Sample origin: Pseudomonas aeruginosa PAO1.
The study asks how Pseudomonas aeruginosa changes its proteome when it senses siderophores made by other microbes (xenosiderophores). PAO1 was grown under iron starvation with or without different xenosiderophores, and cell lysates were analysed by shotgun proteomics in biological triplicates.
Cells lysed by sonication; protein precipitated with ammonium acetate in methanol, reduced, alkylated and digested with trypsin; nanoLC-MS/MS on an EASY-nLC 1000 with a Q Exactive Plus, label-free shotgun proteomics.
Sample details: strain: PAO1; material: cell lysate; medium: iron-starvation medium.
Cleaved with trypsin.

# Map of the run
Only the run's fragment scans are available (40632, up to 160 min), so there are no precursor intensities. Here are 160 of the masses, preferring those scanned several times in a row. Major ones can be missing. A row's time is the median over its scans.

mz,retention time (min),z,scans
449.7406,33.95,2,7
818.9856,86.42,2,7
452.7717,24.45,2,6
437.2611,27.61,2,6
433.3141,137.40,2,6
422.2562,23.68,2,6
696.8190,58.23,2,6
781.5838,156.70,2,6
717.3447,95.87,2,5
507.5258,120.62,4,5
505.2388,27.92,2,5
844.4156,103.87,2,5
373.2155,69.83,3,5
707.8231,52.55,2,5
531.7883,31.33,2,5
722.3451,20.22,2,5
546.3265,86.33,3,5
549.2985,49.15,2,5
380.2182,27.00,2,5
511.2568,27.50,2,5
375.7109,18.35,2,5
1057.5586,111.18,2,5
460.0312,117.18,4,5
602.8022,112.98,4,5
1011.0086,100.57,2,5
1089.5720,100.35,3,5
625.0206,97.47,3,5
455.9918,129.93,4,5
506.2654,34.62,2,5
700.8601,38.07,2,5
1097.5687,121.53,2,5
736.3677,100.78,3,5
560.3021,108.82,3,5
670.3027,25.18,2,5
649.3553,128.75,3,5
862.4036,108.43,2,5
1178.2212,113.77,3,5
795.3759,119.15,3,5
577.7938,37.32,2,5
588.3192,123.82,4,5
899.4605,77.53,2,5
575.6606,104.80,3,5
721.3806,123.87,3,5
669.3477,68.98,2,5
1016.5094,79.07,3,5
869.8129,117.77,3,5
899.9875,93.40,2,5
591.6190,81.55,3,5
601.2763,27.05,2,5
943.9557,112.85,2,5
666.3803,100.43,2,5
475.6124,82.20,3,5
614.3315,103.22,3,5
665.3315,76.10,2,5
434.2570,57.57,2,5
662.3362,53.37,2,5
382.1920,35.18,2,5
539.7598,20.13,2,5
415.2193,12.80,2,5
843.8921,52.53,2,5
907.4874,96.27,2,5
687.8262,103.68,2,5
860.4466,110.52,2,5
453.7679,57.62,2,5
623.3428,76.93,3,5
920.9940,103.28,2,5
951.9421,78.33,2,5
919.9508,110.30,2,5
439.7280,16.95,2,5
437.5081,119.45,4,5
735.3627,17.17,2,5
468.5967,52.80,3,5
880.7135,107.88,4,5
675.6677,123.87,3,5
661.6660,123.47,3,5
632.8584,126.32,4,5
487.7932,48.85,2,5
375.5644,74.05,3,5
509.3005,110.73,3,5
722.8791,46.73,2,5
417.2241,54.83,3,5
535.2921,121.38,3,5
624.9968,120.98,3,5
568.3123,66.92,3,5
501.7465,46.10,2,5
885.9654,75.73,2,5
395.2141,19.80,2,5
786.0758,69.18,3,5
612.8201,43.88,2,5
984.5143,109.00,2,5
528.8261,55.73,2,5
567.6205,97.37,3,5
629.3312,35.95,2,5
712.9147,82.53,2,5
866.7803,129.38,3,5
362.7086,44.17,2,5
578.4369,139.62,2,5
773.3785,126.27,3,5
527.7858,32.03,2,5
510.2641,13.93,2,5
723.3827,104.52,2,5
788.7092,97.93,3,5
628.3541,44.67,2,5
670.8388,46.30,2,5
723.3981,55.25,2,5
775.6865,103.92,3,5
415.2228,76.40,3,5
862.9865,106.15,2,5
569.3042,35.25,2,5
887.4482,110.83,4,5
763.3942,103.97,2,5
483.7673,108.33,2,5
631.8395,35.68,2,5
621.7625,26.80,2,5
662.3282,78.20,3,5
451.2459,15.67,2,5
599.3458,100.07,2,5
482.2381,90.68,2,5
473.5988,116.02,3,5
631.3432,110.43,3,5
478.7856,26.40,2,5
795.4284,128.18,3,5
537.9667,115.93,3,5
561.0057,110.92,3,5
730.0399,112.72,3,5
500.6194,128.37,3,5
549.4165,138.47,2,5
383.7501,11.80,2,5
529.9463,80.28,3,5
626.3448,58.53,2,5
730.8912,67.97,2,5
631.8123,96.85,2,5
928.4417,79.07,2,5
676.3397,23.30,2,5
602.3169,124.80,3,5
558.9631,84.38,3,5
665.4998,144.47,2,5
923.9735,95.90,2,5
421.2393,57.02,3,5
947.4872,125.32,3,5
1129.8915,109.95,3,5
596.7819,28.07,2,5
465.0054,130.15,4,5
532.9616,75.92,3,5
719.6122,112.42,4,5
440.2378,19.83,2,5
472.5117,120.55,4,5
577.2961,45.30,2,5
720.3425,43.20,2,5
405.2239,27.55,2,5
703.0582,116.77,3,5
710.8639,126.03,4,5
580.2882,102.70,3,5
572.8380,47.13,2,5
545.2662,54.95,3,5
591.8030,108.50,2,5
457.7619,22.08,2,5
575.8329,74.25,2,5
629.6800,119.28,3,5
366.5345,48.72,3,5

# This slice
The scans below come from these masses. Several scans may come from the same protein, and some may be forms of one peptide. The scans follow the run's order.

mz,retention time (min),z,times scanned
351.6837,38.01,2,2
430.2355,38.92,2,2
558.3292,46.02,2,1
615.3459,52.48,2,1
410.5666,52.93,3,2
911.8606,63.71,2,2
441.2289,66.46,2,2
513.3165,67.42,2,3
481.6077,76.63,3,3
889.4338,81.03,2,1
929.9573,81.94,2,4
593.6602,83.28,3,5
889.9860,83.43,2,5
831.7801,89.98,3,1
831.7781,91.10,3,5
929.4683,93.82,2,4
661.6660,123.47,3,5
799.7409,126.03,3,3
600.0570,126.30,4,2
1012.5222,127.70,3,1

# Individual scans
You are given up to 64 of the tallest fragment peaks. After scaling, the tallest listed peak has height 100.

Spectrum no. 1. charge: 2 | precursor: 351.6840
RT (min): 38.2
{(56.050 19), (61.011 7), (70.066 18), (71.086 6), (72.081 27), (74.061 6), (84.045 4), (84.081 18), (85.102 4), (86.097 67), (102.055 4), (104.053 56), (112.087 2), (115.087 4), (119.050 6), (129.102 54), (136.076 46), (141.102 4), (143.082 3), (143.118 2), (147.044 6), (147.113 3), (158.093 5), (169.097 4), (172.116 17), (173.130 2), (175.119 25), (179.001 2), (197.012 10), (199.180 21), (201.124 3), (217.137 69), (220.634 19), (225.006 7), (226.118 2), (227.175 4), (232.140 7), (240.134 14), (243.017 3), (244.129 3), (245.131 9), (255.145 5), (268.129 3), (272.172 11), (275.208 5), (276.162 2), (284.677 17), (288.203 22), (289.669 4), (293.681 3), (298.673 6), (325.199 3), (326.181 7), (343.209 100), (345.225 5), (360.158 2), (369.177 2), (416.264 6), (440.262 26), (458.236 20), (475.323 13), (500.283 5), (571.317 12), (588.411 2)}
Top candidate: not identified

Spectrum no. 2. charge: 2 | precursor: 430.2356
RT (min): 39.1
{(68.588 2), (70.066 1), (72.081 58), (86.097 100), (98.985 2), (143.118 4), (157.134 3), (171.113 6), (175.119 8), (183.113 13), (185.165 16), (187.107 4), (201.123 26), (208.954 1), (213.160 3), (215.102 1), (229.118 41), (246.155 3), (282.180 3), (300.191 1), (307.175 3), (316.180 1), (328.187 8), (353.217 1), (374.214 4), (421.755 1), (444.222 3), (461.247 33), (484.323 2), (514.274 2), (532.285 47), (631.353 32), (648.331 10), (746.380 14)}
Top candidate: LDVASQAR
Confidence: almost certain
Other possibilities: none
From: ATP synthase subunit alpha (atpA, Q9HT18)
Peak labels:
{(68.588 2) (n/a), (70.066 1) (n/a), (72.081 58) (immonium V), (86.097 100) (immonium L/I), (98.985 2) (n/a), (143.118 4) (VA-CO internal), (157.134 3) (n/a), (171.113 6) (VA internal), (175.119 8) (y1), (183.113 13) (n/a), (185.165 16) (n/a), (187.107 4) (DV-CO internal), (201.123 26) (a2), (208.954 1) (n/a), (213.160 3) (n/a), (215.102 1) (DV internal), (229.118 41) (b2), (246.155 3) (y2), (282.180 3) (n/a), (300.191 1) (a3), (307.175 3) (y6-H2O^2), (316.180 1) (y6^2), (328.187 8) (b3), (353.217 1) (n/a), (374.214 4) (y3), (421.755 1) (n/a), (444.222 3) (y4-NH3), (461.247 33) (y4), (484.323 2) (n/a), (514.274 2) (y5-H2O), (532.285 47) (y5), (631.353 32) (y6), (648.331 10) (n/a), (746.380 14) (y7)}

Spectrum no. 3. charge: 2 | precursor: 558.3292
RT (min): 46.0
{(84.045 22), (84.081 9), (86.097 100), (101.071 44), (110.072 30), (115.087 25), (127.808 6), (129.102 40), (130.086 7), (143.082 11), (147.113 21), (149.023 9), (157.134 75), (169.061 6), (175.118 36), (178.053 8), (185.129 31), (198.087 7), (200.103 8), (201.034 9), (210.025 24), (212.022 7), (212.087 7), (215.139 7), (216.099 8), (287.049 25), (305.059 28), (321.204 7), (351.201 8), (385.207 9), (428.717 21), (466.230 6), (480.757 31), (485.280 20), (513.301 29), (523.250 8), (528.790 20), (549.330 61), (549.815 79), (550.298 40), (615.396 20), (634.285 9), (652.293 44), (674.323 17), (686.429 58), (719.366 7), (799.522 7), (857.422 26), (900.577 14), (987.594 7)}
Top candidate: QSTIANVVRK
Confidence: almost certain
Other possibilities: none
From: ATP synthase subunit alpha (atpA, Q9HT18)
Peak labels:
{(84.045 22) (immonium Q-NH3), (84.081 9) (immonium K-NH3), (86.097 100) (immonium L/I), (101.071 44) (a1), (110.072 30) (n/a), (115.087 25) (n/a), (127.808 6) (n/a), (129.102 40) (y1-H2O), (130.086 7) (y1-NH3), (143.082 11) (n/a), (147.113 21) (y1), (149.023 9) (n/a), (157.134 75) (n/a), (169.061 6) (n/a), (175.118 36) (n/a), (178.053 8) (n/a), (185.129 31) (n/a), (198.087 7) (b2-H2O), (200.103 8) (n/a), (201.034 9) (n/a), (210.025 24) (n/a), (212.022 7) (n/a), (212.087 7) (n/a), (215.139 7) (n/a), (216.099 8) (b2), (287.049 25) (n/a), (305.059 28) (n/a), (321.204 7) (n/a), (351.201 8) (n/a), (385.207 9) (n/a), (428.717 21) (n/a), (466.230 6) (n/a), (480.757 31) (n/a), (485.280 20) (b9^2), (513.301 29) (n/a), (523.250 8) (n/a), (528.790 20) (n/a), (549.330 61) (precursor-H2O^2), (549.815 79) (precursor-NH3^2), (550.298 40) (n/a), (615.396 20) (y5), (634.285 9) (n/a), (652.293 44) (n/a), (674.323 17) (n/a), (686.429 58) (y6), (719.366 7) (n/a), (799.522 7) (y7), (857.422 26) (n/a), (900.577 14) (y8), (987.594 7) (y9)}

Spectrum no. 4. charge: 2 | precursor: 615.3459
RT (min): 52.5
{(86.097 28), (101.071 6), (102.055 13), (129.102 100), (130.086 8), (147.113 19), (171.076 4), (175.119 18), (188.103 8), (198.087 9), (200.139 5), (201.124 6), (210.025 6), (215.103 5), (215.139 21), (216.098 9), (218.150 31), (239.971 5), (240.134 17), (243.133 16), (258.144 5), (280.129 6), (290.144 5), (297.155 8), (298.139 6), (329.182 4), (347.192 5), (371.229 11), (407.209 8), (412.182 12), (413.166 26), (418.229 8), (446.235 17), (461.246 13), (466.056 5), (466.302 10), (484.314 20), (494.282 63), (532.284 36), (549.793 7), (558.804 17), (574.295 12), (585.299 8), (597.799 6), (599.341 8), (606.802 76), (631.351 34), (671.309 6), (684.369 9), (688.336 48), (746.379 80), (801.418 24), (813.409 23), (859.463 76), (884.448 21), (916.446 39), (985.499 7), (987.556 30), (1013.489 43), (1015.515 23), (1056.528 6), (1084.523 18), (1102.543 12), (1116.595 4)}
Compared with scan 2, the neutral mass is about 370.22 Da heavier. Shared peaks include that scan's y1, y4, y5, y6 and y7. Shifted by that mass: that scan's b2 to 599.34 (b5 here).
Top candidate: IEKLDVASQAR
Confidence: almost certain
Other possibilities: none
From: ATP synthase subunit alpha (atpA, Q9HT18)
Peak labels:
{(86.097 28) (immonium L/I), (101.071 6) (immonium Q), (102.055 13) (immonium E), (129.102 100) (n/a), (130.086 8) (n/a), (147.113 19) (n/a), (171.076 4) (n/a), (175.119 18) (y1), (188.103 8) (n/a), (198.087 9) (n/a), (200.139 5) (n/a), (201.124 6) (n/a), (210.025 6) (n/a), (215.103 5) (n/a), (215.139 21) (a2), (216.098 9) (n/a), (218.150 31) (n/a), (239.971 5) (n/a), (240.134 17) (VAS-H2O internal), (243.133 16) (b2), (258.144 5) (VAS internal), (280.129 6) (n/a), (290.144 5) (n/a), (297.155 8) (n/a), (298.139 6) (n/a), (329.182 4) (n/a), (347.192 5) (n/a), (371.229 11) (b3), (407.209 8) (n/a), (412.182 12) (n/a), (413.166 26) (n/a), (418.229 8) (n/a), (446.235 17) (n/a), (461.246 13) (y4), (466.056 5) (n/a), (466.302 10) (b4-H2O), (484.314 20) (b4), (494.282 63) (y9^2), (532.284 36) (y5), (549.793 7) (y10-H2O^2), (558.804 17) (y10^2), (574.295 12) (n/a), (585.299 8) (n/a), (597.799 6) (n/a), (599.341 8) (b5), (606.802 76) (n/a), (631.351 34) (y6), (671.309 6) (n/a), (684.369 9) (n/a), (688.336 48) (n/a), (746.379 80) (y7), (801.418 24) (n/a), (813.409 23) (n/a), (859.463 76) (y8), (884.448 21) (n/a), (916.446 39) (n/a), (985.499 7) (n/a), (987.556 30) (y9), (1013.489 43) (n/a), (1015.515 23) (n/a), (1056.528 6) (n/a), (1084.523 18) (n/a), (1102.543 12) (n/a), (1116.595 4) (y10)}
Apparently also in the isolation window: RVEAEVEAEAK (2+, m/z 615.82): y1 147.11, y2 218.15, y3 347.19, y4 418.23, b5 585.30, b6 684.37, b7 813.41, b8 884.45, b9 1013.49, b10 1084.52

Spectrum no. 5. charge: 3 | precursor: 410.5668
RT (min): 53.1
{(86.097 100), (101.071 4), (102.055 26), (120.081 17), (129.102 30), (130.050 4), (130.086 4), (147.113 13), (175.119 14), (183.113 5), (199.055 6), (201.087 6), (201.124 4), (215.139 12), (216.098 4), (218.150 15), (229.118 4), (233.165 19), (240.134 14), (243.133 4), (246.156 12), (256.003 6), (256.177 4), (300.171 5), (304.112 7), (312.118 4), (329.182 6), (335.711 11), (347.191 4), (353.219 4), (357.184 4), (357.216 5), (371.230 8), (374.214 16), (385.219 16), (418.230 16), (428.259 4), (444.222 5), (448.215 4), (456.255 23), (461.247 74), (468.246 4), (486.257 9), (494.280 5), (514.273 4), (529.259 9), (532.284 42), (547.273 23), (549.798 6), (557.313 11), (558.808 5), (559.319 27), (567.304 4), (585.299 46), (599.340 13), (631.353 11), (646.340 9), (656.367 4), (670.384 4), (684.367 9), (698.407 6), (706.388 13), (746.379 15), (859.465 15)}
The same neutral mass as scan 4, in a different charge state. Recurring here: scan 4's y1, y4, y5, y6, y7, y8, y9^2 and y10^2.
Top candidate: IEKLDVASQAR
Confidence: almost certain
Other possibilities: none
From: ATP synthase subunit alpha (atpA, Q9HT18)
Peak labels:
{(86.097 100) (immonium L/I), (101.071 4) (immonium Q), (102.055 26) (immonium E), (120.081 17) (n/a), (129.102 30) (n/a), (130.050 4) (n/a), (130.086 4) (n/a), (147.113 13) (n/a), (175.119 14) (y1), (183.113 5) (n/a), (199.055 6) (n/a), (201.087 6) (n/a), (201.124 4) (LD-CO internal), (215.139 12) (a2), (216.098 4) (SQ internal), (218.150 15) (n/a), (229.118 4) (LD internal), (233.165 19) (n/a), (240.134 14) (n/a), (243.133 4) (b2), (246.156 12) (y2), (256.003 6) (n/a), (256.177 4) (n/a), (300.171 5) (b5^2), (304.112 7) (n/a), (312.118 4) (n/a), (329.182 6) (n/a), (335.711 11) (n/a), (347.191 4) (n/a), (353.219 4) (b3-H2O), (357.184 4) (y3-NH3), (357.216 5) (KLD internal), (371.230 8) (b3), (374.214 16) (y3), (385.219 16) (n/a), (418.230 16) (n/a), (428.259 4) (n/a), (444.222 5) (y4-NH3), (448.215 4) (n/a), (456.255 23) (n/a), (461.247 74) (y4), (468.246 4) (n/a), (486.257 9) (EKLD internal), (494.280 5) (y9^2), (514.273 4) (y5-H2O), (529.259 9) (n/a), (532.284 42) (y5), (547.273 23) (n/a), (549.798 6) (y10-H2O^2), (557.313 11) (n/a), (558.808 5) (y10^2), (559.319 27) (n/a), (567.304 4) (n/a), (585.299 46) (n/a), (599.340 13) (b5), (631.353 11) (y6), (646.340 9) (n/a), (656.367 4) (n/a), (670.384 4) (n/a), (684.367 9) (n/a), (698.407 6) (b6), (706.388 13) (n/a), (746.379 15) (y7), (859.465 15) (y8)}

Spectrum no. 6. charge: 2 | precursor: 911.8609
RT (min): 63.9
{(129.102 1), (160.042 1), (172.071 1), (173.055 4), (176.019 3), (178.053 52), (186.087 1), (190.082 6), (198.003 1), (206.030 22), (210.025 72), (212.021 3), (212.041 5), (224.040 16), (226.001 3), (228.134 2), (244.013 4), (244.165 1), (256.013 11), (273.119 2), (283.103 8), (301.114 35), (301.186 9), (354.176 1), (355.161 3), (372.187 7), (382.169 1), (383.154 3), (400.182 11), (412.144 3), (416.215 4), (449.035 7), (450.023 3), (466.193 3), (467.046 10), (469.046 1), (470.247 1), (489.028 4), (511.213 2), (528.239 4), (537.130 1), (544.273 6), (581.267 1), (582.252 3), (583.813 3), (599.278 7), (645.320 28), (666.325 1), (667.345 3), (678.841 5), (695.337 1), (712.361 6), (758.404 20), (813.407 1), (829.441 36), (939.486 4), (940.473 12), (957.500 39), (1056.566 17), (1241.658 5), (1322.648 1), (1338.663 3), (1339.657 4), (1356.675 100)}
Top candidate: unassigned

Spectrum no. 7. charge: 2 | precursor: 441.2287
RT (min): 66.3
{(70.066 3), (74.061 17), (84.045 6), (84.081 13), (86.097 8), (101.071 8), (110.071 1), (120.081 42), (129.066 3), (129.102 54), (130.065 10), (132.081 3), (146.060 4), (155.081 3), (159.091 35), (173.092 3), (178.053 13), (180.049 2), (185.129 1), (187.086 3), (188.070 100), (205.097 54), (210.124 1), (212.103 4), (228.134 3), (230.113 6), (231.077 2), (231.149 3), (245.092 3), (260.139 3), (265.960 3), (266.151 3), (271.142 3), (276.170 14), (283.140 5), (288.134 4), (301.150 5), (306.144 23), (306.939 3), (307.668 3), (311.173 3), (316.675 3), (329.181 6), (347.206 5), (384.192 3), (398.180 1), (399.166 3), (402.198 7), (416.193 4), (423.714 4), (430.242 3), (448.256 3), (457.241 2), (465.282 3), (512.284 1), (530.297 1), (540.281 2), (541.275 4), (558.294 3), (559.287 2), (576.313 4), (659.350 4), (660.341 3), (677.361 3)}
Top candidate: FKATQTW
Confidence: almost certain
Other possibilities: none
From: ATP synthase subunit alpha (atpA, Q9HT18)
Peak labels:
{(70.066 3) (n/a), (74.061 17) (immonium T), (84.045 6) (immonium Q-NH3), (84.081 13) (immonium K-NH3), (86.097 8) (n/a), (101.071 8) (immonium Q), (110.071 1) (n/a), (120.081 42) (immonium F), (129.066 3) (n/a), (129.102 54) (n/a), (130.065 10) (n/a), (132.081 3) (n/a), (146.060 4) (n/a), (155.081 3) (n/a), (159.091 35) (immonium W), (173.092 3) (n/a), (178.053 13) (n/a), (180.049 2) (n/a), (185.129 1) (n/a), (187.086 3) (y1-H2O), (188.070 100) (n/a), (205.097 54) (y1), (210.124 1) (n/a), (212.103 4) (n/a), (228.134 3) (n/a), (230.113 6) (n/a), (231.077 2) (n/a), (231.149 3) (n/a), (245.092 3) (n/a), (260.139 3) (n/a), (265.960 3) (n/a), (266.151 3) (n/a), (271.142 3) (n/a), (276.170 14) (b2), (283.140 5) (ATQ-H2O internal), (288.134 4) (y2-H2O), (301.150 5) (ATQ internal), (306.144 23) (y2), (306.939 3) (n/a), (307.668 3) (n/a), (311.173 3) (n/a), (316.675 3) (n/a), (329.181 6) (n/a), (347.206 5) (b3), (384.192 3) (n/a), (398.180 1) (n/a), (399.166 3) (n/a), (402.198 7) (ATQT internal), (416.193 4) (y3-H2O), (423.714 4) (n/a), (430.242 3) (b4-H2O), (448.256 3) (b4), (457.241 2) (n/a), (465.282 3) (n/a), (512.284 1) (n/a), (530.297 1) (n/a), (540.281 2) (n/a), (541.275 4) (n/a), (558.294 3) (n/a), (559.287 2) (b5-NH3), (576.313 4) (b5), (659.350 4) (b6-H2O), (660.341 3) (n/a), (677.361 3) (b6)}

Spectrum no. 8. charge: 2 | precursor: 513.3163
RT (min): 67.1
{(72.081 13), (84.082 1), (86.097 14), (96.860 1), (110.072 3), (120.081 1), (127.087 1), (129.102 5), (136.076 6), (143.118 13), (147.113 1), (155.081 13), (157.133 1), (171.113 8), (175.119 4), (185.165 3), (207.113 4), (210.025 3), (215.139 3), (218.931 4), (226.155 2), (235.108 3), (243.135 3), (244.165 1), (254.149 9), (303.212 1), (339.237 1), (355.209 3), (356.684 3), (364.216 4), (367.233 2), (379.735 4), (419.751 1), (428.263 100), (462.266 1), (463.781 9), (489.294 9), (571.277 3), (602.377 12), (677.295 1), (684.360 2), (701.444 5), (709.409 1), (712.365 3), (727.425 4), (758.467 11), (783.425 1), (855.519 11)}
Top candidate: VAPGVIWRK
Confidence: almost certain
Other possibilities: none
From: ATP synthase subunit alpha (atpA, Q9HT18)
Peak labels:
{(72.081 13) (immonium V), (84.082 1) (immonium K-NH3), (86.097 14) (immonium L/I), (96.860 1) (n/a), (110.072 3) (n/a), (120.081 1) (n/a), (127.087 1) (PG-CO internal), (129.102 5) (y1-H2O), (136.076 6) (n/a), (143.118 13) (a2), (147.113 1) (y1), (155.081 13) (PG internal), (157.133 1) (n/a), (171.113 8) (b2), (175.119 4) (n/a), (185.165 3) (n/a), (207.113 4) (n/a), (210.025 3) (n/a), (215.139 3) (n/a), (218.931 4) (n/a), (226.155 2) (n/a), (235.108 3) (n/a), (243.135 3) (n/a), (244.165 1) (n/a), (254.149 9) (PGV internal), (303.212 1) (y2), (339.237 1) (n/a), (355.209 3) (n/a), (356.684 3) (n/a), (364.216 4) (n/a), (367.233 2) (PGVI internal), (379.735 4) (y6^2), (419.751 1) (y7-NH3^2), (428.263 100) (y7^2), (462.266 1) (n/a), (463.781 9) (y8^2), (489.294 9) (y3), (571.277 3) (n/a), (602.377 12) (y4), (677.295 1) (n/a), (684.360 2) (n/a), (701.444 5) (y5), (709.409 1) (PGVIWR internal), (712.365 3) (n/a), (727.425 4) (n/a), (758.467 11) (y6), (783.425 1) (n/a), (855.519 11) (y7)}

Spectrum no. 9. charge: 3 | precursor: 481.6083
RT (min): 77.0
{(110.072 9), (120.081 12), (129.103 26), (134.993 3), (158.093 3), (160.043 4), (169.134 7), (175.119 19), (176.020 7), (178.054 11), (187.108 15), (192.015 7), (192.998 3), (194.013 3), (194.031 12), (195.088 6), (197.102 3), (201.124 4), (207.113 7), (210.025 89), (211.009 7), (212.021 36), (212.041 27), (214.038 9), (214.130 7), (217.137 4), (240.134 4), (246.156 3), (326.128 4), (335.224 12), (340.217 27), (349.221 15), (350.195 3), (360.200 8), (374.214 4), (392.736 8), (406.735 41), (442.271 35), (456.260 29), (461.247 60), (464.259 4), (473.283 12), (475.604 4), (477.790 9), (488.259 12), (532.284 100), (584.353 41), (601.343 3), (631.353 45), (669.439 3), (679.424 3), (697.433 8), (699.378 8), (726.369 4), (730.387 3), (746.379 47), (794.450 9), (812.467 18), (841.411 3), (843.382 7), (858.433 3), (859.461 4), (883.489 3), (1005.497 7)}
Compared with scan 5, the neutral mass is about 213.12 Da heavier. Shared peaks include that scan's y1, y2, y3, y4, y5, y6, y7 and y8. Shifted by that mass, divided by the ion's charge: that scan's b2 to 456.26 (b4 here), b3 to 584.35 (b5 here), b5 to 812.47 (b7 here), b5^2 to 406.74 (b7^2 here).
Top candidate: GRIEKLDVASQAR
Confidence: almost certain
Other possibilities: none
From: ATP synthase subunit alpha (atpA, Q9HT18)
Peak labels:
{(110.072 9) (n/a), (120.081 12) (n/a), (129.103 26) (n/a), (134.993 3) (n/a), (158.093 3) (y1-NH3), (160.043 4) (n/a), (169.134 7) (n/a), (175.119 19) (y1), (176.020 7) (n/a), (178.054 11) (n/a), (187.108 15) (n/a), (192.015 7) (n/a), (192.998 3) (n/a), (194.013 3) (n/a), (194.031 12) (n/a), (195.088 6) (n/a), (197.102 3) (b2-NH3), (201.124 4) (n/a), (207.113 7) (n/a), (210.025 89) (n/a), (211.009 7) (n/a), (212.021 36) (n/a), (212.041 27) (n/a), (214.038 9) (n/a), (214.130 7) (b2), (217.137 4) (n/a), (240.134 4) (n/a), (246.156 3) (y2), (326.128 4) (n/a), (335.224 12) (n/a), (340.217 27) (b6-H2O^2), (349.221 15) (b6^2), (350.195 3) (n/a), (360.200 8) (n/a), (374.214 4) (y3), (392.736 8) (n/a), (406.735 41) (b7^2), (442.271 35) (n/a), (456.260 29) (b4), (461.247 60) (y4), (464.259 4) (n/a), (473.283 12) (n/a), (475.604 4) (precursor-H2O^3), (477.790 9) (n/a), (488.259 12) (n/a), (532.284 100) (y5), (584.353 41) (b5), (601.343 3) (n/a), (631.353 45) (y6), (669.439 3) (a6), (679.424 3) (b6-H2O), (697.433 8) (b6), (699.378 8) (n/a), (726.369 4) (n/a), (730.387 3) (n/a), (746.379 47) (y7), (794.450 9) (b7-H2O), (812.467 18) (b7), (841.411 3) (n/a), (843.382 7) (n/a), (858.433 3) (n/a), (859.461 4) (y8), (883.489 3) (n/a), (1005.497 7) (n/a)}

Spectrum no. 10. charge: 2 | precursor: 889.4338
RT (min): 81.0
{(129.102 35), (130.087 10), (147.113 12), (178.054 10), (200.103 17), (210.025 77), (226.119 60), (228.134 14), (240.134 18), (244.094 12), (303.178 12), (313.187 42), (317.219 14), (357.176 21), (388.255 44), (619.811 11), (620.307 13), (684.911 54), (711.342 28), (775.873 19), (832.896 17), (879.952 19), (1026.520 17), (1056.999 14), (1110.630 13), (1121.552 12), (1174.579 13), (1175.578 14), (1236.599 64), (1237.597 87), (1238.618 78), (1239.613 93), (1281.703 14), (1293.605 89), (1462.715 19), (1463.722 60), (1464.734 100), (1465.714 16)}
Top candidate: INEKGDFNDEIDAGIK
Confidence: almost certain
Other possibilities: none
From: ATP synthase subunit alpha (atpA, Q9HT18)
Peak labels:
{(129.102 35) (y1-H2O), (130.087 10) (y1-NH3), (147.113 12) (y1), (178.054 10) (n/a), (200.103 17) (n/a), (210.025 77) (n/a), (226.119 60) (n/a), (228.134 14) (b2), (240.134 18) (n/a), (244.094 12) (DAG internal), (303.178 12) (n/a), (313.187 42) (n/a), (317.219 14) (y3), (357.176 21) (b3), (388.255 44) (y4), (619.811 11) (n/a), (620.307 13) (n/a), (684.911 54) (n/a), (711.342 28) (y13^2), (775.873 19) (y14^2), (832.896 17) (y15^2), (879.952 19) (n/a), (1026.520 17) (n/a), (1056.999 14) (n/a), (1110.630 13) (n/a), (1121.552 12) (y10), (1174.579 13) (n/a), (1175.578 14) (n/a), (1236.599 64) (n/a), (1237.597 87) (n/a), (1238.618 78) (n/a), (1239.613 93) (n/a), (1281.703 14) (n/a), (1293.605 89) (y12), (1462.715 19) (n/a), (1463.722 60) (n/a), (1464.734 100) (n/a), (1465.714 16) (n/a)}

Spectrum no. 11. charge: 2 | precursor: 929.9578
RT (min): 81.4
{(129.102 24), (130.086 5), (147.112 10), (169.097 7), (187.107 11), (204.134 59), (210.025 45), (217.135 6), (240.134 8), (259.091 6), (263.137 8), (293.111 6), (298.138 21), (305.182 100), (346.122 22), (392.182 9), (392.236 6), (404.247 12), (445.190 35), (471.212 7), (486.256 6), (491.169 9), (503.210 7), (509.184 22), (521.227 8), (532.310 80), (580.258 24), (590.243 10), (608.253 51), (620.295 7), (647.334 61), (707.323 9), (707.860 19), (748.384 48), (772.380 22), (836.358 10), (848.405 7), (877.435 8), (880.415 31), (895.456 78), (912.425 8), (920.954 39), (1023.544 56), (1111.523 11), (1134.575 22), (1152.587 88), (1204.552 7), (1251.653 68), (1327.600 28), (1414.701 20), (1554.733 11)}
Top candidate: VSEEYVEKFTN(deam)GAVTGK
Confidence: almost certain
Other possibilities: none
From: ATP synthase subunit alpha (atpA, Q9HT18)
Peak labels:
{(129.102 24) (y1-H2O), (130.086 5) (y1-NH3), (147.112 10) (y1), (169.097 7) (b2-H2O), (187.107 11) (b2), (204.134 59) (y2), (210.025 45) (n/a), (217.135 6) (n/a), (240.134 8) (n/a), (259.091 6) (EE internal), (263.137 8) (YV internal), (293.111 6) (EY internal), (298.138 21) (b3-H2O), (305.182 100) (y3), (346.122 22) (SEE internal), (392.182 9) (EYV internal), (392.236 6) (n/a), (404.247 12) (y4), (445.190 35) (b4), (471.212 7) (n/a), (486.256 6) (n/a), (491.169 9) (n/a), (503.210 7) (n/a), (509.184 22) (SEEY internal), (521.227 8) (n/a), (532.310 80) (y6), (580.258 24) (a5), (590.243 10) (b5-H2O), (608.253 51) (b5), (620.295 7) (n/a), (647.334 61) (y7), (707.323 9) (b6), (707.860 19) (y13^2), (748.384 48) (y8), (772.380 22) (y14^2), (836.358 10) (b7), (848.405 7) (n/a), (877.435 8) (y9-H2O), (880.415 31) (y16^2), (895.456 78) (y9), (912.425 8) (n/a), (920.954 39) (precursor-H2O^2), (1023.544 56) (y10), (1111.523 11) (b9), (1134.575 22) (y11-H2O), (1152.587 88) (y11), (1204.552 7) (n/a), (1251.653 68) (y12), (1327.600 28) (b11), (1414.701 20) (y13), (1554.733 11) (b14)}

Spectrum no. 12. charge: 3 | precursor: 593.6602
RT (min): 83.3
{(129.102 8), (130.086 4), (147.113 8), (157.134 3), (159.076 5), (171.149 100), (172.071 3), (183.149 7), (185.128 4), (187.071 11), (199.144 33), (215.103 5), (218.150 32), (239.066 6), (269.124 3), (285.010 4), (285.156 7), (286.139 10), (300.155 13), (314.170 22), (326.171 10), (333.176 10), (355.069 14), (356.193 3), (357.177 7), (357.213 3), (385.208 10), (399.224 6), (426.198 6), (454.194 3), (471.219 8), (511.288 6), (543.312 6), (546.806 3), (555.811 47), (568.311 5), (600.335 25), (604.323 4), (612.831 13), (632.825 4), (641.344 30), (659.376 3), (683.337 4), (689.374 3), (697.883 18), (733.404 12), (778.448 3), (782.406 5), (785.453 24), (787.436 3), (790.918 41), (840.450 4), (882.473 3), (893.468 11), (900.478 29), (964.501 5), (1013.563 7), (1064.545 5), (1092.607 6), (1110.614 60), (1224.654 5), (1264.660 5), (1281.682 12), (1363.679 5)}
Top candidate: VVDALGNPIDGKGPIDAK
Confidence: almost certain
Other possibilities: none
From: ATP synthase subunit alpha (atpA, Q9HT18)
Peak labels:
{(129.102 8) (y1-H2O), (130.086 4) (y1-NH3), (147.113 8) (y1), (157.134 3) (AL-CO internal), (159.076 5) (DA-CO internal), (171.149 100) (a2), (172.071 3) (GN internal), (183.149 7) (n/a), (185.128 4) (AL internal), (187.071 11) (DA internal), (199.144 33) (b2), (215.103 5) (VD internal), (218.150 32) (y2), (239.066 6) (n/a), (269.124 3) (GNP internal), (285.010 4) (n/a), (285.156 7) (LGN internal), (286.139 10) (VDA internal), (300.155 13) (DAL internal), (314.170 22) (b3), (326.171 10) (PID internal), (333.176 10) (y3), (355.069 14) (n/a), (356.193 3) (ALGN internal), (357.177 7) (DALG internal), (357.213 3) (a4), (385.208 10) (b4), (399.224 6) (VDAL internal), (426.198 6) (n/a), (454.194 3) (n/a), (471.219 8) (n/a), (511.288 6) (PIDGK internal), (543.312 6) (y5), (546.806 3) (y11-H2O^2), (555.811 47) (y11^2), (568.311 5) (PIDGKG internal), (600.335 25) (y6), (604.323 4) (y12-NH3^2), (612.831 13) (y12^2), (632.825 4) (y13-NH3^2), (641.344 30) (y13^2), (659.376 3) (n/a), (683.337 4) (n/a), (689.374 3) (y14-NH3^2), (697.883 18) (y14^2), (733.404 12) (y15^2), (778.448 3) (n/a), (782.406 5) (y16-NH3^2), (785.453 24) (y8), (787.436 3) (n/a), (790.918 41) (y16^2), (840.450 4) (y17^2), (882.473 3) (y9-H2O), (893.468 11) (n/a), (900.478 29) (y9), (964.501 5) (n/a), (1013.563 7) (y10), (1064.545 5) (n/a), (1092.607 6) (y11-H2O), (1110.614 60) (y11), (1224.654 5) (y12), (1264.660 5) (y13-NH3), (1281.682 12) (y13), (1363.679 5) (n/a)}

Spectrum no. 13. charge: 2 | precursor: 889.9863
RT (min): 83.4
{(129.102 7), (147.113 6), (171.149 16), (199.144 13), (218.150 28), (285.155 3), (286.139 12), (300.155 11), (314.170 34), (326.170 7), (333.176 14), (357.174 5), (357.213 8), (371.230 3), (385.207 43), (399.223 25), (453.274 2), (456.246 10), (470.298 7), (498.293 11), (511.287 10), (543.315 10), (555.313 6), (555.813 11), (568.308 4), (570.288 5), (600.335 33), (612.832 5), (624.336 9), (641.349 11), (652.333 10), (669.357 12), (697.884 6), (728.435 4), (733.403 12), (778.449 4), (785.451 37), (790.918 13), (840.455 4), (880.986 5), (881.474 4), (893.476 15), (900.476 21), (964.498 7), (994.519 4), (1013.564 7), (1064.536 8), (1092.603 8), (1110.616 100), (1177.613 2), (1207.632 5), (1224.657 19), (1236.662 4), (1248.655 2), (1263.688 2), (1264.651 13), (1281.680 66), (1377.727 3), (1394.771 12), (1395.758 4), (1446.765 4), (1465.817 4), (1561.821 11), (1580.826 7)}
Same neutral mass as scan 12, at another charge and at about the same time. Recurring here: scan 12's y12, y12^2, y13, y13^2, y14^2, y15^2, y16^2 and y17^2.
Top candidate: VVDALGNPIDGKGPIDAK
Confidence: almost certain
Other possibilities: none
From: ATP synthase subunit alpha (atpA, Q9HT18)
Peak labels:
{(129.102 7) (y1-H2O), (147.113 6) (y1), (171.149 16) (a2), (199.144 13) (b2), (218.150 28) (y2), (285.155 3) (LGN internal), (286.139 12) (VDA internal), (300.155 11) (DAL internal), (314.170 34) (b3), (326.170 7) (PID internal), (333.176 14) (y3), (357.174 5) (DALG internal), (357.213 8) (a4), (371.230 3) (n/a), (385.207 43) (b4), (399.223 25) (VDAL internal), (453.274 2) (n/a), (456.246 10) (n/a), (470.298 7) (a5), (498.293 11) (b5), (511.287 10) (PIDGK internal), (543.315 10) (y5), (555.313 6) (b6), (555.813 11) (y11^2), (568.308 4) (PIDGKG internal), (570.288 5) (n/a), (600.335 33) (y6), (612.832 5) (y12^2), (624.336 9) (n/a), (641.349 11) (y13^2), (652.333 10) (b7-NH3), (669.357 12) (b7), (697.884 6) (y14^2), (728.435 4) (y7), (733.403 12) (y15^2), (778.449 4) (n/a), (785.451 37) (y8), (790.918 13) (y16^2), (840.455 4) (y17^2), (880.986 5) (precursor-H2O^2), (881.474 4) (precursor-NH3^2), (893.476 15) (n/a), (900.476 21) (y9), (964.498 7) (n/a), (994.519 4) (b10), (1013.564 7) (y10), (1064.536 8) (n/a), (1092.603 8) (y11-H2O), (1110.616 100) (y11), (1177.613 2) (n/a), (1207.632 5) (y12-NH3), (1224.657 19) (y12), (1236.662 4) (b13), (1248.655 2) (n/a), (1263.688 2) (n/a), (1264.651 13) (y13-NH3), (1281.680 66) (y13), (1377.727 3) (y14-NH3), (1394.771 12) (y14), (1395.758 4) (n/a), (1446.765 4) (n/a), (1465.817 4) (n/a), (1561.821 11) (b16), (1580.826 7) (y16)}

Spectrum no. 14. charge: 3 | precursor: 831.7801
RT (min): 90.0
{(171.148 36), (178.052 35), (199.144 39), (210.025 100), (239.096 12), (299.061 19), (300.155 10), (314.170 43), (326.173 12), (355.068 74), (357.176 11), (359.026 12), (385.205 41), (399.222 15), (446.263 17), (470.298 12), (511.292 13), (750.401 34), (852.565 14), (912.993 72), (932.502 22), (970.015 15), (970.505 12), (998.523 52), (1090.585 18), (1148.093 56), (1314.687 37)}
Relative to scan 12, the neutral mass is about 714.36 Da heavier. Shared peaks include scan 12's b2, b3 and b4. Moved by the same mass, divided by the ion's charge: that scan's y2 to 932.50 (y9 here), y6 to 1314.69 (y13 here), y11^2 to 912.99 (y18^2 here), y12^2 to 970.02 (y19^2 here), y13^2 to 998.52 (y20^2 here).
Top candidate: VVDALGNPIDGKGPIDAKATDAVEK
Confidence: highly likely
Other possibilities: none
From: ATP synthase subunit alpha (atpA, Q9HT18)
Peak labels:
{(171.148 36) (a2), (178.052 35) (n/a), (199.144 39) (b2), (210.025 100) (n/a), (239.096 12) (n/a), (299.061 19) (n/a), (300.155 10) (DAL internal), (314.170 43) (b3), (326.173 12) (PID internal), (355.068 74) (n/a), (357.176 11) (DALG internal), (359.026 12) (n/a), (385.205 41) (b4), (399.222 15) (VDAL internal), (446.263 17) (y4), (470.298 12) (n/a), (511.292 13) (n/a), (750.401 34) (y15^2), (852.565 14) (n/a), (912.993 72) (y18^2), (932.502 22) (y9), (970.015 15) (y19^2), (970.505 12) (n/a), (998.523 52) (y20^2), (1090.585 18) (y22^2), (1148.093 56) (y23^2), (1314.687 37) (y13)}

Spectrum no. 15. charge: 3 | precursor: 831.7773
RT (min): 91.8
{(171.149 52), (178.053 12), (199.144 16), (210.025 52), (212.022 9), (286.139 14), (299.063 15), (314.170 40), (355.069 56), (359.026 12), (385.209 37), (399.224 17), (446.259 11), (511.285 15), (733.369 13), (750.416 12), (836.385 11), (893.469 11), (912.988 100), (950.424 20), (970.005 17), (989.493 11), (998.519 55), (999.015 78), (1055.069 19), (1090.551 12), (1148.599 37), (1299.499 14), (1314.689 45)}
The same precursor as scan 14, but 2 min later. Shared peaks include that scan's b3, b4, y4, y13, y15^2, y18^2, y19^2 and y20^2.
Top candidate: VVDALGNPIDGKGPIDAKATDAVEK
Confidence: highly likely
Other possibilities: none
From: ATP synthase subunit alpha (atpA, Q9HT18)
Peak labels:
{(171.149 52) (a2), (178.053 12) (n/a), (199.144 16) (b2), (210.025 52) (n/a), (212.022 9) (n/a), (286.139 14) (VDA internal), (299.063 15) (n/a), (314.170 40) (b3), (355.069 56) (n/a), (359.026 12) (n/a), (385.209 37) (b4), (399.224 17) (VDAL internal), (446.259 11) (y4), (511.285 15) (PIDGK internal), (733.369 13) (y7), (750.416 12) (y15^2), (836.385 11) (n/a), (893.469 11) (n/a), (912.988 100) (y18^2), (950.424 20) (n/a), (970.005 17) (y19^2), (989.493 11) (n/a), (998.519 55) (y20^2), (999.015 78) (y20^2 M+1), (1055.069 19) (y21^2), (1090.551 12) (n/a), (1148.599 37) (n/a), (1299.499 14) (n/a), (1314.689 45) (y13)}

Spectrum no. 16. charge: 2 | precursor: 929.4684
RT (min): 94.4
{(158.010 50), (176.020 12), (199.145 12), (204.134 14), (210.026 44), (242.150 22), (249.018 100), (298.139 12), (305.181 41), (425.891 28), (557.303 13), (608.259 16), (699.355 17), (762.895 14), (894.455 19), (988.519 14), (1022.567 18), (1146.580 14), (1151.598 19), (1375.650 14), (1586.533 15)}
Relative to scan 11, this peptide measures about 0.98 Da lighter. Recurring here: scan 11's b5, y2 and y3. Shifted by that mass: scan 11's y10 to 1022.57, y11 to 1151.60.
Top candidate: VSEEYVEKFTNGAVTGK
Confidence: highly likely
Other possibilities: none
From: ATP synthase subunit alpha (atpA, Q9HT18)
Peak labels:
{(158.010 50) (n/a), (176.020 12) (n/a), (199.145 12) (n/a), (204.134 14) (y2), (210.026 44) (n/a), (242.150 22) (n/a), (249.018 100) (n/a), (298.139 12) (b3-H2O), (305.181 41) (y3), (425.891 28) (n/a), (557.303 13) (n/a), (608.259 16) (b5), (699.355 17) (n/a), (762.895 14) (y14-H2O^2), (894.455 19) (y9), (988.519 14) (n/a), (1022.567 18) (y10), (1146.580 14) (n/a), (1151.598 19) (y11), (1375.650 14) (n/a), (1586.533 15) (n/a)}

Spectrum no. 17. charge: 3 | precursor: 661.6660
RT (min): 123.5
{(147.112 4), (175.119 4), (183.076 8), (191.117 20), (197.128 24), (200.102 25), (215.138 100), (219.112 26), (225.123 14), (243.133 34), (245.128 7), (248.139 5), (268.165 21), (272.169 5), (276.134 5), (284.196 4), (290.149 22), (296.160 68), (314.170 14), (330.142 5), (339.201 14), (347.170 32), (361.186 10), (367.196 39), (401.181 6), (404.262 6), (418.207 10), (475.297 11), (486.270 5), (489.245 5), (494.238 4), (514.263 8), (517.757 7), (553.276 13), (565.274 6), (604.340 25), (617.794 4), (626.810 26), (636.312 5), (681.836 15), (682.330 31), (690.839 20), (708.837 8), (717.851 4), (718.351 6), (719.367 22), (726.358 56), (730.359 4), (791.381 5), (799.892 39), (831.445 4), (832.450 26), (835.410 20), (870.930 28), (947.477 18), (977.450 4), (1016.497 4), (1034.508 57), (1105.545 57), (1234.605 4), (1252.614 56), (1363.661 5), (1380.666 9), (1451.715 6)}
Top candidate: ELAAFAQFASDLDEATRK
Confidence: almost certain
Other possibilities: none
From: ATP synthase subunit alpha (atpA, Q9HT18)
Peak labels:
{(147.112 4) (y1), (175.119 4) (n/a), (183.076 8) (n/a), (191.117 20) (AF-CO internal), (197.128 24) (n/a), (200.102 25) (AQ internal), (215.138 100) (a2), (219.112 26) (AF internal), (225.123 14) (b2-H2O), (243.133 34) (b2), (245.128 7) (n/a), (248.139 5) (QF-CO internal), (268.165 21) (n/a), (272.169 5) (n/a), (276.134 5) (QF internal), (284.196 4) (n/a), (290.149 22) (AAF internal), (296.160 68) (b3-H2O), (314.170 14) (b3), (330.142 5) (n/a), (339.201 14) (n/a), (347.170 32) (FAQ internal), (361.186 10) (AAFA internal), (367.196 39) (b4-H2O), (401.181 6) (n/a), (404.262 6) (y3), (418.207 10) (AFAQ internal), (475.297 11) (y4), (486.270 5) (n/a), (489.245 5) (n/a), (494.238 4) (FAQF internal), (514.263 8) (b5-H2O), (517.757 7) (y9^2), (553.276 13) (y10^2), (565.274 6) (n/a), (604.340 25) (y5), (617.794 4) (n/a), (626.810 26) (y11^2), (636.312 5) (n/a), (681.836 15) (y12-H2O^2), (682.330 31) (y12-NH3^2), (690.839 20) (y12^2), (708.837 8) (n/a), (717.851 4) (y13-NH3^2), (718.351 6) (y13-NH3^2 M+1), (719.367 22) (y6), (726.358 56) (y13^2), (730.359 4) (n/a), (791.381 5) (y14-NH3^2), (799.892 39) (y14^2), (831.445 4) (n/a), (832.450 26) (y7), (835.410 20) (y15^2), (870.930 28) (y16^2), (947.477 18) (y8), (977.450 4) (n/a), (1016.497 4) (y9-H2O), (1034.508 57) (y9), (1105.545 57) (y10), (1234.605 4) (y11-H2O), (1252.614 56) (y11), (1363.661 5) (n/a), (1380.666 9) (y12), (1451.715 6) (y13)}

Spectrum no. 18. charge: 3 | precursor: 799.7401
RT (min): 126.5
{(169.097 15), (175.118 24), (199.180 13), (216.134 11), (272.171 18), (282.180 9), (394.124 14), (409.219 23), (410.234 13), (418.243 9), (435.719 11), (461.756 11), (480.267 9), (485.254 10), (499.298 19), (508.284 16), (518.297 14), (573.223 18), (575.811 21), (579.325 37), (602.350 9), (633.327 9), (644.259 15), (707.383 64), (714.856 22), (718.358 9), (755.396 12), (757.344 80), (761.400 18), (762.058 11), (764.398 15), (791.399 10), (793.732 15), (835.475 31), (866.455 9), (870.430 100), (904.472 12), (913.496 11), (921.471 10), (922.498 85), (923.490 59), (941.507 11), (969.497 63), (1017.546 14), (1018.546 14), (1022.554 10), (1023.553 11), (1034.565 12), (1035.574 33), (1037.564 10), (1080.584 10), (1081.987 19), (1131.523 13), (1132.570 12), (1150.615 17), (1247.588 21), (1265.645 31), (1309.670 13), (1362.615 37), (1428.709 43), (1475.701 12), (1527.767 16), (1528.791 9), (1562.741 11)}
Top candidate: DRGEDALIVYDDLSKQAVAYR
Confidence: almost certain
Other possibilities: none
From: ATP synthase subunit alpha (atpA, Q9HT18)
Peak labels:
{(169.097 15) (n/a), (175.118 24) (y1), (199.180 13) (n/a), (216.134 11) (SK internal), (272.171 18) (n/a), (282.180 9) (n/a), (394.124 14) (YDD internal), (409.219 23) (y3), (410.234 13) (n/a), (418.243 9) (y7^2), (435.719 11) (b8^2), (461.756 11) (y8^2), (480.267 9) (n/a), (485.254 10) (b9^2), (499.298 19) (n/a), (508.284 16) (y4), (518.297 14) (y9^2), (573.223 18) (b5), (575.811 21) (y10^2), (579.325 37) (y5), (602.350 9) (n/a), (633.327 9) (y11^2), (644.259 15) (b6), (707.383 64) (y6), (714.856 22) (y12^2), (718.358 9) (n/a), (755.396 12) (y13-H2O^2), (757.344 80) (b7), (761.400 18) (y20^3), (762.058 11) (n/a), (764.398 15) (y13^2), (791.399 10) (n/a), (793.732 15) (precursor-H2O^3), (835.475 31) (y7), (866.455 9) (n/a), (870.430 100) (b8), (904.472 12) (y16-NH3^2), (913.496 11) (n/a), (921.471 10) (n/a), (922.498 85) (y8), (923.490 59) (n/a), (941.507 11) (a9), (969.497 63) (b9), (1017.546 14) (n/a), (1018.546 14) (n/a), (1022.554 10) (n/a), (1023.553 11) (n/a), (1034.565 12) (n/a), (1035.574 33) (n/a), (1037.564 10) (n/a), (1080.584 10) (n/a), (1081.987 19) (n/a), (1131.523 13) (n/a), (1132.570 12) (b10), (1150.615 17) (y10), (1247.588 21) (b11), (1265.645 31) (y11), (1309.670 13) (n/a), (1362.615 37) (b12), (1428.709 43) (y12), (1475.701 12) (b13), (1527.767 16) (y13), (1528.791 9) (n/a), (1562.741 11) (b14)}

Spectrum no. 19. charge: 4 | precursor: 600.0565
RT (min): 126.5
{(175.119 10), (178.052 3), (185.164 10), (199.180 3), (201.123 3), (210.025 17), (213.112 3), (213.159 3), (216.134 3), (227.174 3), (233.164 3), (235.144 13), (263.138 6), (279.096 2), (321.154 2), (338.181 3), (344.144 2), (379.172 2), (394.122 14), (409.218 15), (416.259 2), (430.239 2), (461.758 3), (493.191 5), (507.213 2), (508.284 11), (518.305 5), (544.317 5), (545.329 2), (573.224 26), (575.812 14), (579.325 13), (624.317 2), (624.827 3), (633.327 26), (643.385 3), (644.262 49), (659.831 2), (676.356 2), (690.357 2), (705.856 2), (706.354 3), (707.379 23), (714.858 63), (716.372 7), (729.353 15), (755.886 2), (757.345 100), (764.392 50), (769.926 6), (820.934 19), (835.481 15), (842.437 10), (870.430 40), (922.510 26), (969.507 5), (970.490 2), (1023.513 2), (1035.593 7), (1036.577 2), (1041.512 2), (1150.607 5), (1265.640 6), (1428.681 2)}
Same neutral mass as scan 18, in a different charge state and at about the same time. The peaks in common include that scan's y8, y8^2, y9^2, y10^2, y11, y11^2, y12^2 and y13^2.
Top candidate: DRGEDALIVYDDLSKQAVAYR
Confidence: almost certain
Other possibilities: none
From: ATP synthase subunit alpha (atpA, Q9HT18)
Peak labels:
{(175.119 10) (y1), (178.052 3) (n/a), (185.164 10) (IV-CO internal), (199.180 3) (LI-CO internal), (201.123 3) (LS internal), (210.025 17) (n/a), (213.112 3) (n/a), (213.159 3) (IV internal), (216.134 3) (SK internal), (227.174 3) (LI internal), (233.164 3) (n/a), (235.144 13) (VY-CO internal), (263.138 6) (VY internal), (279.096 2) (YD internal), (321.154 2) (y2-NH3), (338.181 3) (y2), (344.144 2) (DDL internal), (379.172 2) (n/a), (394.122 14) (YDD internal), (409.218 15) (y3), (416.259 2) (n/a), (430.239 2) (n/a), (461.758 3) (y8^2), (493.191 5) (VYDD internal), (507.213 2) (n/a), (508.284 11) (y4), (518.305 5) (y9^2), (544.317 5) (n/a), (545.329 2) (n/a), (573.224 26) (b5), (575.812 14) (y10^2), (579.325 13) (y5), (624.317 2) (y11-H2O^2), (624.827 3) (n/a), (633.327 26) (y11^2), (643.385 3) (n/a), (644.262 49) (b6), (659.831 2) (n/a), (676.356 2) (n/a), (690.357 2) (y18^3), (705.856 2) (y12-H2O^2), (706.354 3) (y12-H2O^2 M+1), (707.379 23) (y6), (714.858 63) (y12^2), (716.372 7) (n/a), (729.353 15) (b13-H2O^2), (755.886 2) (y13-NH3^2), (757.345 100) (b7), (764.392 50) (y13^2), (769.926 6) (n/a), (820.934 19) (y14^2), (835.481 15) (y7), (842.437 10) (a8), (870.430 40) (b8), (922.510 26) (y8), (969.507 5) (b9), (970.490 2) (n/a), (1023.513 2) (n/a), (1035.593 7) (y9), (1036.577 2) (n/a), (1041.512 2) (n/a), (1150.607 5) (n/a), (1265.640 6) (y11), (1428.681 2) (n/a)}

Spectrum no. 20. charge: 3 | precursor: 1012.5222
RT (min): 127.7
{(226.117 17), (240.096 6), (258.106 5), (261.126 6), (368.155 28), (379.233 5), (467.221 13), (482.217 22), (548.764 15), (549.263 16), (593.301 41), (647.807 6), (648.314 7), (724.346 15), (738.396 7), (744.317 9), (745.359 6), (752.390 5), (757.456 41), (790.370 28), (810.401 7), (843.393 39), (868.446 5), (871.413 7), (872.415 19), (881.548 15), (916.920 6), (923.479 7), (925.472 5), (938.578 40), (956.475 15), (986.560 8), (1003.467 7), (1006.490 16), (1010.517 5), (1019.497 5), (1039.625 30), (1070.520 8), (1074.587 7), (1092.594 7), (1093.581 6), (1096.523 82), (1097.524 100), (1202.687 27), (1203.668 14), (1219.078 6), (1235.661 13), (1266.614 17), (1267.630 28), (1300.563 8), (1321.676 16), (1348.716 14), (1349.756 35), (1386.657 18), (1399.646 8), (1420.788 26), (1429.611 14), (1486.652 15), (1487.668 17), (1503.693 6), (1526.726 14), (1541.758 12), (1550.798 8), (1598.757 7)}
Top candidate: not identified

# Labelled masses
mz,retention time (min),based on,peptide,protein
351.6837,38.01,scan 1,unknown,-
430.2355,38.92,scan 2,LDVASQAR,atpA
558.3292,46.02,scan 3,QSTIANVVRK,atpA
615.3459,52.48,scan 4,IEKLDVASQAR,atpA
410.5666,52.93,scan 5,IEKLDVASQAR,atpA
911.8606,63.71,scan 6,unknown,-
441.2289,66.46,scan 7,FKATQTW,atpA
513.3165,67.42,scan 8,VAPGVIWRK,atpA
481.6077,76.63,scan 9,GRIEKLDVASQAR,atpA
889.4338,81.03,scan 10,INEKGDFNDEIDAGIK,atpA
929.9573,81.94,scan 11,VSEEYVEKFTN(deam)GAVTGK,atpA
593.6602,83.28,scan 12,VVDALGNPIDGKGPIDAK,atpA
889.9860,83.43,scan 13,VVDALGNPIDGKGPIDAK,atpA
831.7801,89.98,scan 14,VVDALGNPIDGKGPIDAKATDAVEK,atpA
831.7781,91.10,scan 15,VVDALGNPIDGKGPIDAKATDAVEK,atpA
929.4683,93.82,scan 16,VSEEYVEKFTNGAVTGK,atpA
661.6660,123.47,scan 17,ELAAFAQFASDLDEATRK,atpA
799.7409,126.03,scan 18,DRGEDALIVYDDLSKQAVAYR,atpA
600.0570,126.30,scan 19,DRGEDALIVYDDLSKQAVAYR,atpA
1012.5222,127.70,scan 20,unknown,-

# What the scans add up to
- Scans 2, 3, 4, 5, 7, 8, 9, 10, 11, 12, 13, 14, 15, 16, 17, 18 and 19: 12 peptides of ATP synthase subunit alpha (atpA, Q9HT18). These scans cover residues 15-27, 108-141, 203-212, 252-272, 305-321, 403-420, 487-502 and 508-514 of its 514 residues.